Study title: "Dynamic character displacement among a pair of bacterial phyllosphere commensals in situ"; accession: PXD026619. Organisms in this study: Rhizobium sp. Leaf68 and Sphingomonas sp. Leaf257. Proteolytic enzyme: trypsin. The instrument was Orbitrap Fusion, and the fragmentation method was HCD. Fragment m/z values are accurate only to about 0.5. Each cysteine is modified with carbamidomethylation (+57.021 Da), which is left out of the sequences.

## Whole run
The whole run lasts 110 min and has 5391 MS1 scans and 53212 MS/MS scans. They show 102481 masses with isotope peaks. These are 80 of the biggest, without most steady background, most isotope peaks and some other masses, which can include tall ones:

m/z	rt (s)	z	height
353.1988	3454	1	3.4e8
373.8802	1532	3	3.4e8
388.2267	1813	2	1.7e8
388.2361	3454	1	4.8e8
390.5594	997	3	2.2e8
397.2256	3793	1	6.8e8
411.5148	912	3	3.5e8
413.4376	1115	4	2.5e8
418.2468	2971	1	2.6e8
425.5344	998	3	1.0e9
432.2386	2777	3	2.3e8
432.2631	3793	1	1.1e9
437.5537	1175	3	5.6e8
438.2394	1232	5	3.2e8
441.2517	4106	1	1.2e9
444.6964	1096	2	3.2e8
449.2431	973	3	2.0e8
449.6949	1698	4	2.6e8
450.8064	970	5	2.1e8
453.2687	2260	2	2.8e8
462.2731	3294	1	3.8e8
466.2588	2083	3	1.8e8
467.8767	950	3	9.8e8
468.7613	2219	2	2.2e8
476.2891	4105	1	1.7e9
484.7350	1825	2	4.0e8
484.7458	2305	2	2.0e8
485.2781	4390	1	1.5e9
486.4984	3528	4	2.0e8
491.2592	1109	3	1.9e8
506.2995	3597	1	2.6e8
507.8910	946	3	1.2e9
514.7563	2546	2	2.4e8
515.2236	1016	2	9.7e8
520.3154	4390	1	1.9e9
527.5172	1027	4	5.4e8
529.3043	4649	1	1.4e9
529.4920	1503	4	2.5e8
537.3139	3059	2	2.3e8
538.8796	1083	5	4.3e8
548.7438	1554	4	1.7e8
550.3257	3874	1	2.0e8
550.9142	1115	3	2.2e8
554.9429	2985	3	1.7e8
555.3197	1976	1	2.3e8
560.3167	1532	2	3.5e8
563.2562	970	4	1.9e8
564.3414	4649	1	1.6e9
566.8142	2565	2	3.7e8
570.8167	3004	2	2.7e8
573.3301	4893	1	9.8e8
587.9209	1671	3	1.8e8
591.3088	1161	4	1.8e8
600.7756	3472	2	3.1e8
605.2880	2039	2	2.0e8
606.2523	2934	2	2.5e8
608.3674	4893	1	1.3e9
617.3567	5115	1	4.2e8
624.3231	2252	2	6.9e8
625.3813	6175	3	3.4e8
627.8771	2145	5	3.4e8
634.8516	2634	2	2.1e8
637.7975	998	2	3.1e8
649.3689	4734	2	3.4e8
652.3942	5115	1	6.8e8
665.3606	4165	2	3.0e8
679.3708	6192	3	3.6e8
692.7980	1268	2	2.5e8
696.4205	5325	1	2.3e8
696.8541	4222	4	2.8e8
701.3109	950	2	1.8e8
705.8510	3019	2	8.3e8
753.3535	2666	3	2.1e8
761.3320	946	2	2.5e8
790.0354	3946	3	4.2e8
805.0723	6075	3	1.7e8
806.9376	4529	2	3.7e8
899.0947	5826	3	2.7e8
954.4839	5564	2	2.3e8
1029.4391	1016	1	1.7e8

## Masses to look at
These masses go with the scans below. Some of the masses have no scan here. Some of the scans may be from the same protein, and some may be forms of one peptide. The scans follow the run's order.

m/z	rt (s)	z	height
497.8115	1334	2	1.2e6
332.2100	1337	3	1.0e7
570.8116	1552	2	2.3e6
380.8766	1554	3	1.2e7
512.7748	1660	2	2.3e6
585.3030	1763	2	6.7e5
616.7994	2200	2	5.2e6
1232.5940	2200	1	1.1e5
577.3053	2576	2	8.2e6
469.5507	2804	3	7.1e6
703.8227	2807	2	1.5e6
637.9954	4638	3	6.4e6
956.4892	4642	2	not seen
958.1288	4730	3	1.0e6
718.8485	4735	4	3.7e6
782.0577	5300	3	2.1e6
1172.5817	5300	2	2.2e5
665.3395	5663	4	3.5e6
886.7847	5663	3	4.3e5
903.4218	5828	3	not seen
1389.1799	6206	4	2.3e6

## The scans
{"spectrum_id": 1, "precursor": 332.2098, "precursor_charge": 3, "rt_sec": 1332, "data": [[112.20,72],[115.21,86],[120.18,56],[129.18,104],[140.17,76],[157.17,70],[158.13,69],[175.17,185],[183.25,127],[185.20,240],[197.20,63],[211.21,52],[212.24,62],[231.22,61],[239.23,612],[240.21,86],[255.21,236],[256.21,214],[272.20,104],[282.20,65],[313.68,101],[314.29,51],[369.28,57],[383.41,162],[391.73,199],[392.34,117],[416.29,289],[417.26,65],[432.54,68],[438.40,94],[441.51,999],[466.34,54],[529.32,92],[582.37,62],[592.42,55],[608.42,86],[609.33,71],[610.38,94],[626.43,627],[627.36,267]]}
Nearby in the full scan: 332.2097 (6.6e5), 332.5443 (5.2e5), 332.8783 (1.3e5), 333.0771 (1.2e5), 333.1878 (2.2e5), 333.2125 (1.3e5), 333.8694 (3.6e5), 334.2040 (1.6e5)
Putative IDs:
#1 IVRPIGSPR (99%)
Protein: Glucoamylase (NS258_12595, A0A147J7D5, Sphingomonas sanguinis)
Peak annotations: 441.51: y8 2+, 626.43: y6, 416.29: y4, 627.36: y6 13C, 185.20: a2 or b3 2+, 255.21: y2-NH3, 391.73: y7 2+, 175.17: y1, 272.20: y2, 313.68: y6 2+, 529.32: y5, 608.42: y6-H2O or a6, 157.17: y1-H2O, 417.26: y4 13C, 369.28: b3, 466.34: b4

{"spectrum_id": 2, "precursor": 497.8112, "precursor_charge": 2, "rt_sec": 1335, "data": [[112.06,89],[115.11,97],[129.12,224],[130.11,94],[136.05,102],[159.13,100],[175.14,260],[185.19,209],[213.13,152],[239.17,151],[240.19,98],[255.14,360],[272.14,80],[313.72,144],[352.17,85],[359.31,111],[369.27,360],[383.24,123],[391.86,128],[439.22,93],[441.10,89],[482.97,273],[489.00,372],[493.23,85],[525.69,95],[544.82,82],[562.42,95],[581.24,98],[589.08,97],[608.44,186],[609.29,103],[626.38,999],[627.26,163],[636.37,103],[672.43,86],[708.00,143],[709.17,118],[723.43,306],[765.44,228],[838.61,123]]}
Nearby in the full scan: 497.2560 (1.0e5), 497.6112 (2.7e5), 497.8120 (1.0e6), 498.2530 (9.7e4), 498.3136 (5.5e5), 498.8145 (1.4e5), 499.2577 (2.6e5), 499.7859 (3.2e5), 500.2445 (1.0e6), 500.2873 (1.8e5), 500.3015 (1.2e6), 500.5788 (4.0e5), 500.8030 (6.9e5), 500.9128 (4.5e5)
The same neutral mass as scan 1, in a different charge state and at about the same time. Recurring here: scan 1's b3, y1, y2, y6, y6 2+ and y7 2+.
Putative IDs:
#1 IVRPIGSPR (99%)
Protein: Glucoamylase (NS258_12595, A0A147J7D5, Sphingomonas sanguinis)
Peak annotations: 626.38: y6, 489.00: parent-H2O 2+, 369.27: b3, 255.14: y2-NH3, 723.43: b7, 175.14: y1, 765.44: y7-NH3, 185.19: a2, 608.44: a6 or y6-H2O, 627.26: y6 13C, 213.13: b2, 313.72: y6 2+, 391.86: y7 2+, 359.31: y3, 636.37: b6, 562.42: b5-NH3, 352.17: b3-NH3, 272.14: y2

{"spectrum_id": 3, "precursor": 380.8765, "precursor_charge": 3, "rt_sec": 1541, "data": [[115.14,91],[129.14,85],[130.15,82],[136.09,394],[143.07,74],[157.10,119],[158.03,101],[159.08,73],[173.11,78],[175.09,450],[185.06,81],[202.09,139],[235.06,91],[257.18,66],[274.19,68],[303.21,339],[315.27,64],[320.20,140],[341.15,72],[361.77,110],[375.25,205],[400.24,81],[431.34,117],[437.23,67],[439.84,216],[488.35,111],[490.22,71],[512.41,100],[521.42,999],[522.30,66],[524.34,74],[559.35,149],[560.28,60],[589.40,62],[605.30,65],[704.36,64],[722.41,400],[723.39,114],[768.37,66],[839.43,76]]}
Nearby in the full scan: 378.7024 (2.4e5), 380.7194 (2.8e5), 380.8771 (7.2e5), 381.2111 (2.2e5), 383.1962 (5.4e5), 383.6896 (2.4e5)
Putative IDs:
#1 VYRPTSYVR (95%)
Protein: Glucoamylase (NS258_12595, A0A147J7D5, Sphingomonas sanguinis)
Peak annotations: 521.42: y8 2+, 175.09: y1, 722.41: y6, 136.09: Imm-Y, 439.84: y7 2+, 375.25: parent-H2O 3+, 157.10: y1-H2O, 723.39: y6 13C, 361.77: y6 2+, 512.41: y8-H2O 2+, 235.06: a2, 524.34: y4, 274.19: y2, 437.23: y3, 257.18: y2-NH3, 704.36: b6

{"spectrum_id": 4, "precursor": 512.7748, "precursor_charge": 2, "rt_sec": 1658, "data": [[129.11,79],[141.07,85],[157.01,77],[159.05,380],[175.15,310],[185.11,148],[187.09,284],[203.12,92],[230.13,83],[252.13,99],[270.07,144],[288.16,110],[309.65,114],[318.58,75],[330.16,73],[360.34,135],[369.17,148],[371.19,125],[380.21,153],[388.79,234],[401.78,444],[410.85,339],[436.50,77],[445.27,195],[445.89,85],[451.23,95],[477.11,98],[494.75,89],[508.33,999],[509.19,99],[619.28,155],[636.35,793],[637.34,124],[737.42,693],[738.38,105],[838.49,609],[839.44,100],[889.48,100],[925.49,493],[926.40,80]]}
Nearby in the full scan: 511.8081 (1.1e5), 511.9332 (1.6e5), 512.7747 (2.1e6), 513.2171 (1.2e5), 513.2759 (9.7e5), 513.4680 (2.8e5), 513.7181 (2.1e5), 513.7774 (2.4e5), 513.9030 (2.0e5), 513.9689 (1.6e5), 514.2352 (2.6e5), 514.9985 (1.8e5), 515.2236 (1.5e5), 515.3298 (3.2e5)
Putative IDs:
#1 VSTTQGYLR (99%)
Protein: Glucoamylase (NS258_12595, A0A147J7D5, Sphingomonas sanguinis)
Peak annotations: 508.33: y4, 636.35: y5, 737.42: y6, 838.49: y7, 925.49: y8, 159.05: a2, 410.85: y7-H2O 2+, 175.15: y1, 187.09: b2, 619.28: y5-NH3, 369.17: y6 2+, 270.07: b3-H2O, 360.34: y6-H2O 2+, 371.19: b4-H2O, 637.34: y5 13C, 288.16: b3 or y2, 738.38: y6 13C, 839.44: y7 13C, 509.19: y4 13C, 451.23: y3, 926.40: y8 13C, 157.01: y1-H2O, 318.58: y5 2+

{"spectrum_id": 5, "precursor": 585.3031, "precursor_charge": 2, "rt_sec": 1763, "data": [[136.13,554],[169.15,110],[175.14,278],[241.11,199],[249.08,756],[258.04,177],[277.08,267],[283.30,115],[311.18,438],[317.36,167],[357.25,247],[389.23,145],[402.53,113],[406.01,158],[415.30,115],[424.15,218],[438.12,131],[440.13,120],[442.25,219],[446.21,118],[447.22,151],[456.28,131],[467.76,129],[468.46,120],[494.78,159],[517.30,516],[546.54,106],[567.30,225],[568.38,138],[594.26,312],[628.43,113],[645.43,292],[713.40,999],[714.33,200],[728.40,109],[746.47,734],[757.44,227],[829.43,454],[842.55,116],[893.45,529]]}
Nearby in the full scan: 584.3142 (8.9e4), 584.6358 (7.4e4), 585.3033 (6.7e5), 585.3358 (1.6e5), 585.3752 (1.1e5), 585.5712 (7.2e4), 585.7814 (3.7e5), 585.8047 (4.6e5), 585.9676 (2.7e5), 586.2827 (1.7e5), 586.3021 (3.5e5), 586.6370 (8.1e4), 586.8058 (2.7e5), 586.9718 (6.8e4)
Putative IDs:
#1 YLM(ox)TQQTLR (99%)
Protein: Glucoamylase (NS258_12595, A0A147J7D5, Sphingomonas sanguinis)
Peak annotations: 249.08: a2, 746.47: y6, 893.45: y7, 517.30: y4, 645.43: y5, 175.14: y1, 277.08: b2, 424.15: b3, 447.22: y7 2+, 389.23: y3, 728.40: y6-H2O

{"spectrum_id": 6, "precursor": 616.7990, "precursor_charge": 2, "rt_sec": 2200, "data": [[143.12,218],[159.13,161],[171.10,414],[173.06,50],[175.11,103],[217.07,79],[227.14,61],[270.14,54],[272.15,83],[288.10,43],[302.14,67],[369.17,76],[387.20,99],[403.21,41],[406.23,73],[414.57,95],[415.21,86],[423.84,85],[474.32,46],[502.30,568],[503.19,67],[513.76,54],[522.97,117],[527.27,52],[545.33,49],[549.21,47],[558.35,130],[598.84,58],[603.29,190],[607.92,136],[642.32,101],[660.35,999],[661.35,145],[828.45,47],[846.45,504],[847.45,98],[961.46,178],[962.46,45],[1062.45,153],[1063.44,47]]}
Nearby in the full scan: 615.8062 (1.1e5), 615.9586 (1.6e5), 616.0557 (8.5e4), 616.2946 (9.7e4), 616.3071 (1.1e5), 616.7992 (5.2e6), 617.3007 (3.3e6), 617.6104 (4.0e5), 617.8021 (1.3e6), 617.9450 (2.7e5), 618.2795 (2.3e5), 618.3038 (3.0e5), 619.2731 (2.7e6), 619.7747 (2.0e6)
Putative IDs:
#1 VATDWGTPTER (99%)
Protein: Glucoamylase (NS258_12595, A0A147J7D5, Sphingomonas sanguinis)
Peak annotations: 660.35: y6, 502.30: y4, 846.45: y7, 171.10: b2, 143.12: a2, 603.29: y5, 961.46: y8, 159.13: Imm-W, 1062.45: y9, 661.35: y6 13C, 607.92: parent-H2O 2+, 558.35: y10-H2O 2+, 522.97: y9-H2O 2+, 175.11: y1, 642.32: y6-H2O, 387.20: b4, 847.45: y7 13C, 423.84: y7 2+, 272.15: b3, 369.17: b4-H2O, 503.19: y4 13C, 302.14: y5 2+, 545.33: a5, 1063.44: y9 13C, 962.46: y8 13C

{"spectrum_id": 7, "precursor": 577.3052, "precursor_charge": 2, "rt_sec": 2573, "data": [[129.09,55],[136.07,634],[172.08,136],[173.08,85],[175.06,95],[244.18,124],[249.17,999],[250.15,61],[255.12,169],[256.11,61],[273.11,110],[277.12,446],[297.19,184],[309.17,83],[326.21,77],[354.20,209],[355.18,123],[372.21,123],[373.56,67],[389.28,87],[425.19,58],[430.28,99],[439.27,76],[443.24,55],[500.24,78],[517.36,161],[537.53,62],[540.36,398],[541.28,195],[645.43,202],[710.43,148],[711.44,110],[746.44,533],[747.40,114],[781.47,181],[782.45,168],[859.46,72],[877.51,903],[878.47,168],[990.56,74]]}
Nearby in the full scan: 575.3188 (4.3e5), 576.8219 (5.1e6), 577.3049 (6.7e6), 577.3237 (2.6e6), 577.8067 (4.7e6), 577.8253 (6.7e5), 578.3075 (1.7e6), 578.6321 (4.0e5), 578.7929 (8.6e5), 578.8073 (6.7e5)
Compared with scan 5, this peptide measures about 16.00 Da lighter. Recurring here: scan 5's b2, y1, y3, y4, y5 and y6. Shifted by that mass, divided by the ion's charge: scan 5's y7 to 877.51, y7 2+ to 439.27.
Putative IDs:
#1 YLMTQQTLR (99%)
Protein: Glucoamylase (NS258_12595, A0A147J7D5, Sphingomonas sanguinis)
Peak annotations: 249.17: a2, 877.51: y7, 746.44: y6, 277.12: b2, 645.43: y5, 878.47: y7 13C, 517.36: y4, 372.21: y3-NH3, 430.28: y7-H2O 2+, 175.06: y1, 389.28: y3, 500.24: y4-NH3, 439.27: y7 2+, 990.56: y8, 859.46: y7-H2O

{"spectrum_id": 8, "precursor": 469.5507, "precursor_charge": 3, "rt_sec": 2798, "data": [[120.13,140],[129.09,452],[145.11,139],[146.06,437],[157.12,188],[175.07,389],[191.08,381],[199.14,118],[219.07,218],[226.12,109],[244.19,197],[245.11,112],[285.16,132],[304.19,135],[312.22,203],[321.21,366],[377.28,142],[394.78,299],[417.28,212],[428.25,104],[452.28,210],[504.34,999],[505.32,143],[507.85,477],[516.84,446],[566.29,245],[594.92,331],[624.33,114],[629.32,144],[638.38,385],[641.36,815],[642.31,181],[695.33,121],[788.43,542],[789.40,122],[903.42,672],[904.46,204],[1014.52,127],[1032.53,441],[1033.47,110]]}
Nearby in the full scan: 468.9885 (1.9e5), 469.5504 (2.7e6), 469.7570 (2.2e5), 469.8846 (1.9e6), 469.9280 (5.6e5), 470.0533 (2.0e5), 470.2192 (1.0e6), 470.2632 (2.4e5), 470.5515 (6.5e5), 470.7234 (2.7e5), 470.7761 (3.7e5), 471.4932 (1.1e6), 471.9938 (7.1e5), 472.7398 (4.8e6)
Putative IDs:
#1 MSGVEDFHSLER (99%)
Protein: Glucoamylase (NS258_12595, A0A147J7D5, Sphingomonas sanguinis)
Peak annotations: 504.34: y4, 641.36: y5, 903.42: y7 or b8, 788.43: y6, 516.84: y8 2+, 1032.53: y8, 175.07: y1, 638.38: y11 2+, 191.08: a2, 321.21: y5 2+, 594.92: y10 2+, 394.78: y6 2+, 566.29: y9 2+, 219.07: b2, 417.28: y3, 452.28: y7 2+ or b8 2+, 157.12: y1-H2O, 642.31: y5 13C, 629.32: y11-H2O 2+, 505.32: y4 13C, 120.13: Imm-F, 304.19: y2, 1014.52: y8-H2O, 789.40: y6 13C, 624.33: y5-NH3, 1033.47: y8 13C

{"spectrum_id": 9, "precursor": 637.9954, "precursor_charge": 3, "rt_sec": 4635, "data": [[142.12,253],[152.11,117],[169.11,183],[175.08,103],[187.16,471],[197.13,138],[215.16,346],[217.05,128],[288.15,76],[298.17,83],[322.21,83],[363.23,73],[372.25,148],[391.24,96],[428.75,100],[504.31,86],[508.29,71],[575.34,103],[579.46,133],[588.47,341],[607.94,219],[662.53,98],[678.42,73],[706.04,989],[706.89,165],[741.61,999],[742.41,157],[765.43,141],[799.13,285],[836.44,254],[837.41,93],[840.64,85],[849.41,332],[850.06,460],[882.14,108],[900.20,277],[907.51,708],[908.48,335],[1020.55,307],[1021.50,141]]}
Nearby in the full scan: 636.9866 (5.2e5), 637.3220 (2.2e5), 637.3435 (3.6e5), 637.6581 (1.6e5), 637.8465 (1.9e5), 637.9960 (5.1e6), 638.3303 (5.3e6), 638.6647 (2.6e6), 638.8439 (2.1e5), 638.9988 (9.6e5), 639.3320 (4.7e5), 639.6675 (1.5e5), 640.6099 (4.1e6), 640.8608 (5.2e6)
Putative IDs:
#1 LTTDAPVGHIAAEQWFR (99%)
Protein: Glucoamylase (NS258_12595, A0A147J7D5, Sphingomonas sanguinis)
Peak annotations: 741.61: y13 2+, 706.04: y12 2+, 907.51: y7, 187.16: a2, 215.16: b2, 908.48: y7 13C, 849.41: y15 2+, 1020.55: y8, 799.13: y14 2+, 900.20: y16 2+, 836.44: y6, 607.94: y10 2+, 1021.50: y8 13C, 765.43: y5, 197.13: b2-H2O, 579.46: y9 2+, 175.08: y1, 837.41: y6 13C, 840.64: y15-H2O 2+, 298.17: b3-H2O, 322.21: y2, 288.15: a3, 508.29: y3

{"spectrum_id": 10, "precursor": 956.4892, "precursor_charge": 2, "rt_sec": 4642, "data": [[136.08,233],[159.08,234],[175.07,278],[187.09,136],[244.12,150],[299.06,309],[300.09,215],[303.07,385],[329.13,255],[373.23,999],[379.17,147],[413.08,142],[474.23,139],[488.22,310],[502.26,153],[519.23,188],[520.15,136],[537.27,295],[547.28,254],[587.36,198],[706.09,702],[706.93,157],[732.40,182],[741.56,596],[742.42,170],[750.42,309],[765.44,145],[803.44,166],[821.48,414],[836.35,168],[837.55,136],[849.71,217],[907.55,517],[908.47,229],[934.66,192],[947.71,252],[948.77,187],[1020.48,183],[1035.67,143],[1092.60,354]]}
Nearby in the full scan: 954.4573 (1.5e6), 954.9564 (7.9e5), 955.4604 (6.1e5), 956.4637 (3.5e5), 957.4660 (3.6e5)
Same neutral mass as scan 9, in a different charge state and at about the same time. Shared peaks include that scan's y1, y5, y6, y7, y8, y12 2+, y13 2+ and y15 2+.
Putative IDs:
#1 LTTDAPVGHIAAEQWFR (99%)
Protein: Glucoamylase (NS258_12595, A0A147J7D5, Sphingomonas sanguinis)
Peak annotations: 706.09: y12 2+, 741.56: y13 2+, 907.55: y7, 175.07: y1, 947.71: parent-H2O 2+, 159.08: Imm-W, 908.47: y7 13C, 849.71: y15 2+, 1020.48: y8, 836.35: y6, 502.26: b5, 765.44: y5, 413.08: b4-H2O, 474.23: a5, 187.09: a2

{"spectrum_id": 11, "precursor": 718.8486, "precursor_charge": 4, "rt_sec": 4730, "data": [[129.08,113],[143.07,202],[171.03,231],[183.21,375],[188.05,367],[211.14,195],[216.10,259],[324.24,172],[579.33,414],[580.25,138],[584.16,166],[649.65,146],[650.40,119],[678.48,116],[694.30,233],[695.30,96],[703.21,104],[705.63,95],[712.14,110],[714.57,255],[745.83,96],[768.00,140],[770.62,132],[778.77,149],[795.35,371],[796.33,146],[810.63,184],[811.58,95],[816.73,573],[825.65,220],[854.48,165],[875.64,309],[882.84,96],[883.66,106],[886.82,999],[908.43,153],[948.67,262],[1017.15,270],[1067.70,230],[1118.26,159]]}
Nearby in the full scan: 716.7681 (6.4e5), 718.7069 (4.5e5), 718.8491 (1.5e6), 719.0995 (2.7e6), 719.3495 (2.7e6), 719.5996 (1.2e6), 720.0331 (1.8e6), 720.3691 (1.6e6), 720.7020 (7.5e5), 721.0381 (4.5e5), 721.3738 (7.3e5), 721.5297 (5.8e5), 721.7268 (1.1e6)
Putative IDs:
#1 NTPILVTTHMDDRGNGIEITDFCPR (99%)
Protein: Glucoamylase (NS258_12595, A0A147J7D5, Sphingomonas sanguinis)
Peak annotations: 886.82: y23 3+, 816.73: y21 3+, 579.33: y4, 795.35: y6, 188.05: a2, 1017.15: y17 2+, 948.67: y16 2+, 216.10: b2, 714.57: parent-H2O 4+, 694.30: y5, 1067.70: y18 2+, 825.65: y14 2+, 854.48: y22 3+, 1118.26: y19 2+, 908.43: y7, 778.77: y20 3+, 796.33: y6 13C, 580.25: y4 13C, 678.48: y17 3+, 712.14: y18 3+, 745.83: y19 3+, 882.84: y15 2+, 695.30: y5 13C

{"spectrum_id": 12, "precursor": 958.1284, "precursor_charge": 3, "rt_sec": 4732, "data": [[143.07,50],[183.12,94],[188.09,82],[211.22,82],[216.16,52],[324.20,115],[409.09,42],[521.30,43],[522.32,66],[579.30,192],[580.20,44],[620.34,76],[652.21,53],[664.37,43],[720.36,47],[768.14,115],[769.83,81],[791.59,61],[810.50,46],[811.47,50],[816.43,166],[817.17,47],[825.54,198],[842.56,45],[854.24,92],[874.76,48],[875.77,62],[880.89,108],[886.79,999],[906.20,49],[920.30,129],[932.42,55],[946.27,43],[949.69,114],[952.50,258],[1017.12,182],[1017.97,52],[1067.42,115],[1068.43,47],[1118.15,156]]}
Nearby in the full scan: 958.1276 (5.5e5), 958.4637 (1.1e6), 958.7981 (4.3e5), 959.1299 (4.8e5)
Same neutral mass as scan 11, in a different charge state and at about the same time. Recurring here: that scan's b2, y4, y14 2+, y17 2+, y18 2+, y19 2+, y22 3+ and y23 3+.
Putative IDs:
#1 NTPILVTTHMDDRGNGIEITDFCPR (90%)
Protein: Glucoamylase (NS258_12595, A0A147J7D5, Sphingomonas sanguinis)
Peak annotations: 886.79: y23 3+, 952.50: parent-H2O 3+, 825.54: y14 2+, 579.30: y4, 1017.12: y17 2+, 816.43: y14-H2O 2+ or y21 3+, 1118.15: y19 2+, 920.30: y24 3+, 768.14: y13 2+, 1067.42: y18 2+, 949.69: a9, 854.24: y22 3+, 188.09: a2, 620.34: b6-H2O, 522.32: b5-NH3, 216.16: b2, 580.20: y4 13C, 521.30: b5-H2O, 409.09: b4-NH3

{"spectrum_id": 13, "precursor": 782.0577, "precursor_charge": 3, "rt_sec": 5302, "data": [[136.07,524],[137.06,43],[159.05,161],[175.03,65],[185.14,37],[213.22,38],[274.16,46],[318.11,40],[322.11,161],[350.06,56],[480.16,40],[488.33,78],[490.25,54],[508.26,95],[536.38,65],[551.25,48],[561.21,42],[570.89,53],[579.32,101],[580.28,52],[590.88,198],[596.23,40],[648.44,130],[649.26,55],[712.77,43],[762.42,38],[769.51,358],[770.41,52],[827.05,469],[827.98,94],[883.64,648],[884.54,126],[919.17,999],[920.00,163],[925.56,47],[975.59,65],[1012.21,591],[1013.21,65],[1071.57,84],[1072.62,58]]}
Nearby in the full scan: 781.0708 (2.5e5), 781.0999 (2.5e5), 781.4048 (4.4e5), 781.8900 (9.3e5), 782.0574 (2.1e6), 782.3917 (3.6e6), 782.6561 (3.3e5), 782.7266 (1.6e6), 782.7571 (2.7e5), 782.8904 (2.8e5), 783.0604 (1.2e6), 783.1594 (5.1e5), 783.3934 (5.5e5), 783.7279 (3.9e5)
Putative IDs:
#1 TGYWAIDLEDRVSTTQGYLR (99%)
Protein: Glucoamylase (NS258_12595, A0A147J7D5, Sphingomonas sanguinis)
Peak annotations: 919.17: y16 2+ or b16 2+, 883.64: y15 2+, 1012.21: y17 2+, 136.07: Imm-Y, 827.05: y14 2+, 769.51: y13 2+, 590.88: y10 2+, 322.11: b3, 648.44: y11 2+, 579.32: b5, 508.26: y4 or b4, 175.03: y1, 580.28: b5 13C, 551.25: a5, 925.56: y8, 712.77: y12 2+, 561.21: b5-H2O, 480.16: a4

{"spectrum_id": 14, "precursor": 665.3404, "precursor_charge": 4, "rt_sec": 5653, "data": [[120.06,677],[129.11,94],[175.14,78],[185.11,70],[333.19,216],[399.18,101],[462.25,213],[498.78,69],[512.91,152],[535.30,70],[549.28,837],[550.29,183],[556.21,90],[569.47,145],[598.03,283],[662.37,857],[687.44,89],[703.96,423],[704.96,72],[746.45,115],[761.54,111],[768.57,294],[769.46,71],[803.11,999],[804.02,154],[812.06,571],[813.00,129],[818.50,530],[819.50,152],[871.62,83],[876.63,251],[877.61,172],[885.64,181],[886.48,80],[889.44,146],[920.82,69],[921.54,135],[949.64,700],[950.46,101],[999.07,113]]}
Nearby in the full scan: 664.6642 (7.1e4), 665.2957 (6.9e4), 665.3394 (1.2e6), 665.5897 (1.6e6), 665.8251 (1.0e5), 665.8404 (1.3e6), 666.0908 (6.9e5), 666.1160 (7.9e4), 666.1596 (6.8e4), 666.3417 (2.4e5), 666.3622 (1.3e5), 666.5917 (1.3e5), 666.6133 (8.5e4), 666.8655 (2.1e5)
Putative IDs:
#1 LERPIHMFLGPDESFAGVLSEASR (99%)
Protein: Glucoamylase (NS258_12595, A0A147J7D5, Sphingomonas sanguinis)
Peak annotations: 803.11: b14-H2O 2+, 662.37: y6, 549.28: y5, 949.64: b17 2+, 120.06: Imm-F, 812.06: b14 2+, 818.50: y8, 703.96: b12 2+, 768.57: b13 2+, 598.03: b10 2+, 876.63: b15-H2O 2+, 333.19: y3, 462.25: y4, 550.29: y5 13C, 885.64: b15 2+, 819.50: y8 13C, 512.91: b8 2+ or b13 3+, 889.44: y9, 569.47: b9 2+, 746.45: b6, 999.07: b18 2+, 761.54: y15 2+ or y7, 399.18: b3, 175.14: y1, 920.82: b16 2+

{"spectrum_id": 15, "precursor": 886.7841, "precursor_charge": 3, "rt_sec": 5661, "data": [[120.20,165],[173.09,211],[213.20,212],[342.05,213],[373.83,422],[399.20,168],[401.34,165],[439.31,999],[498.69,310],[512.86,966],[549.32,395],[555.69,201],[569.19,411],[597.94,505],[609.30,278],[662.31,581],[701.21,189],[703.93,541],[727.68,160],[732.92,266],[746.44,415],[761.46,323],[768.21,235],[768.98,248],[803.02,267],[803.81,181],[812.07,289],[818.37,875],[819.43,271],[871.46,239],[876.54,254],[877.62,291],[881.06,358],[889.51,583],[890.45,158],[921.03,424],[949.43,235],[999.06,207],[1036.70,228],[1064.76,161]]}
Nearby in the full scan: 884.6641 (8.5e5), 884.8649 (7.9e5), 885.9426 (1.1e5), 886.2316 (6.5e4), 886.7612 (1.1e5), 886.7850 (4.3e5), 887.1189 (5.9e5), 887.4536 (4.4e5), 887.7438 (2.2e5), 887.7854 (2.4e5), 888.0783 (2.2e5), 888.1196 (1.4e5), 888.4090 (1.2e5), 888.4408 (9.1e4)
Same neutral mass as scan 14, at another charge and at about the same time. Recurring here: that scan's b14 2+, b16 2+, b17 2+, b18 2+, y5, y6, y8 and y9.
Putative IDs:
#1 LERPIHMFLGPDESFAGVLSEASR (99%)
Protein: Glucoamylase (NS258_12595, A0A147J7D5, Sphingomonas sanguinis)
Peak annotations: 439.31: b7 2+, 512.86: b8 2+ or b13 3+, 818.37: y8, 889.51: y9, 662.31: y6, 703.93: b12 2+, 597.94: b10 2+, 921.03: b16 2+, 373.83: b6 2+, 746.44: b6, 549.32: y5, 881.06: parent-H2O 3+, 761.46: y7, 877.62: b7, 812.07: b14 2+, 609.30: b5, 819.43: y8 13C, 803.02: b14-H2O 2+, 732.92: y14 2+, 876.54: b15-H2O 2+, 871.46: y9-H2O, 768.21: b13 2+, 949.43: b17 2+, 1036.70: y10, 999.06: b18 2+, 399.20: b3, 120.20: Imm-F, 890.45: y9 13C

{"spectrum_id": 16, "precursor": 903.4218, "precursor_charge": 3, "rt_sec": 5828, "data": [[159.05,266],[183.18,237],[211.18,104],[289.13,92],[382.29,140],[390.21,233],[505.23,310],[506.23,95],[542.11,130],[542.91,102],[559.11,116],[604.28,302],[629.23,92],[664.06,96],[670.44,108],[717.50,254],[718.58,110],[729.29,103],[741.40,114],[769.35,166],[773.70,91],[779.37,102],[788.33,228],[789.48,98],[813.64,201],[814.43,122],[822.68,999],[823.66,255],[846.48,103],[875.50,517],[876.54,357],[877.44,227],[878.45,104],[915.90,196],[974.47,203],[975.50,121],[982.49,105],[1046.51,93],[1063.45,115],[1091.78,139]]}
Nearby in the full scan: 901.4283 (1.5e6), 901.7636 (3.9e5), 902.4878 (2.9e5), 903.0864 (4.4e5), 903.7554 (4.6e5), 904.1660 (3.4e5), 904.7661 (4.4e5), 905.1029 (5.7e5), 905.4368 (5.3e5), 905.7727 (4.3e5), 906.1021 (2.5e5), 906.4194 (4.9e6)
Putative IDs:
#1 MQQDM(ox)NLWPIGNCQVSALVDSAGR isolated at M+2 (50%)
#2 M(ox)QQDMNLWPIGNCQVSALVDSAGR isolated at M+2 (40%)
The site of the modification is ambiguous.
Protein: Glucoamylase (NS258_12595, A0A147J7D5, Sphingomonas sanguinis)
Peak annotations, assuming the first: 822.68: y16 2+, 875.50: y9, 876.54: y9 13C, 505.23: y5, 604.28: y6, 159.05: Imm-W, 717.50: y14 2+ or y7, 390.21: y4, 788.33: y8, 974.47: y10, 813.64: y16-H2O 2+, 975.50: y10 13C, 1063.45: b8, 789.48: y8 13C, 506.23: y5 13C

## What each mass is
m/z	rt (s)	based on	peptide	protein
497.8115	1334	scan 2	IVRPIGSPR	Glucoamylase (A0A147J7D5)
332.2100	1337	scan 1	IVRPIGSPR	Glucoamylase (A0A147J7D5)
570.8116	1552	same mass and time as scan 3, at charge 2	VYRPTSYVR	Glucoamylase (A0A147J7D5)
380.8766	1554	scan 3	VYRPTSYVR	Glucoamylase (A0A147J7D5)
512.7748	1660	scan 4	VSTTQGYLR	Glucoamylase (A0A147J7D5)
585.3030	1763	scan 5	YLM(ox)TQQTLR	Glucoamylase (A0A147J7D5)
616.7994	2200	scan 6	VATDWGTPTER	Glucoamylase (A0A147J7D5)
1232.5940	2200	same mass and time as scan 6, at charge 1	VATDWGTPTER	Glucoamylase (A0A147J7D5)
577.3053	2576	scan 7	YLMTQQTLR	Glucoamylase (A0A147J7D5)
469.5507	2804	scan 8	MSGVEDFHSLER	Glucoamylase (A0A147J7D5)
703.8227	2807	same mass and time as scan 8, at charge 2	MSGVEDFHSLER	Glucoamylase (A0A147J7D5)
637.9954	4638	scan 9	LTTDAPVGHIAAEQWFR	Glucoamylase (A0A147J7D5)
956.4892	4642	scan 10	LTTDAPVGHIAAEQWFR	Glucoamylase (A0A147J7D5)
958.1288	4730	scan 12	NTPILVTTHMDDRGNGIEITDFCPR	Glucoamylase (A0A147J7D5)
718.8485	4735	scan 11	NTPILVTTHMDDRGNGIEITDFCPR	Glucoamylase (A0A147J7D5)
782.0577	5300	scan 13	TGYWAIDLEDRVSTTQGYLR	Glucoamylase (A0A147J7D5)
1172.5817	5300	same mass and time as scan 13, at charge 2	TGYWAIDLEDRVSTTQGYLR	Glucoamylase (A0A147J7D5)
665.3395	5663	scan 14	LERPIHMFLGPDESFAGVLSEASR	Glucoamylase (A0A147J7D5)
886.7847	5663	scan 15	LERPIHMFLGPDESFAGVLSEASR	Glucoamylase (A0A147J7D5)
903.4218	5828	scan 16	MQQDM(ox)NLWPIGNCQVSALVDSAGR isolated at M+2 (site uncertain)	Glucoamylase (A0A147J7D5)
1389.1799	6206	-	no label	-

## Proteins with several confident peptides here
- Scans 1, 2, 3, 4, 5, 6, 7, 8, 9, 10, 11, 12, 13, 14, 15 and 16: 11 peptides of Glucoamylase (NS258_12595, A0A147J7D5, Sphingomonas sanguinis). These scans cover residues 1-24, 50-94, 101-118, 125-135, 144-193 and 364-375 of its 592 residues.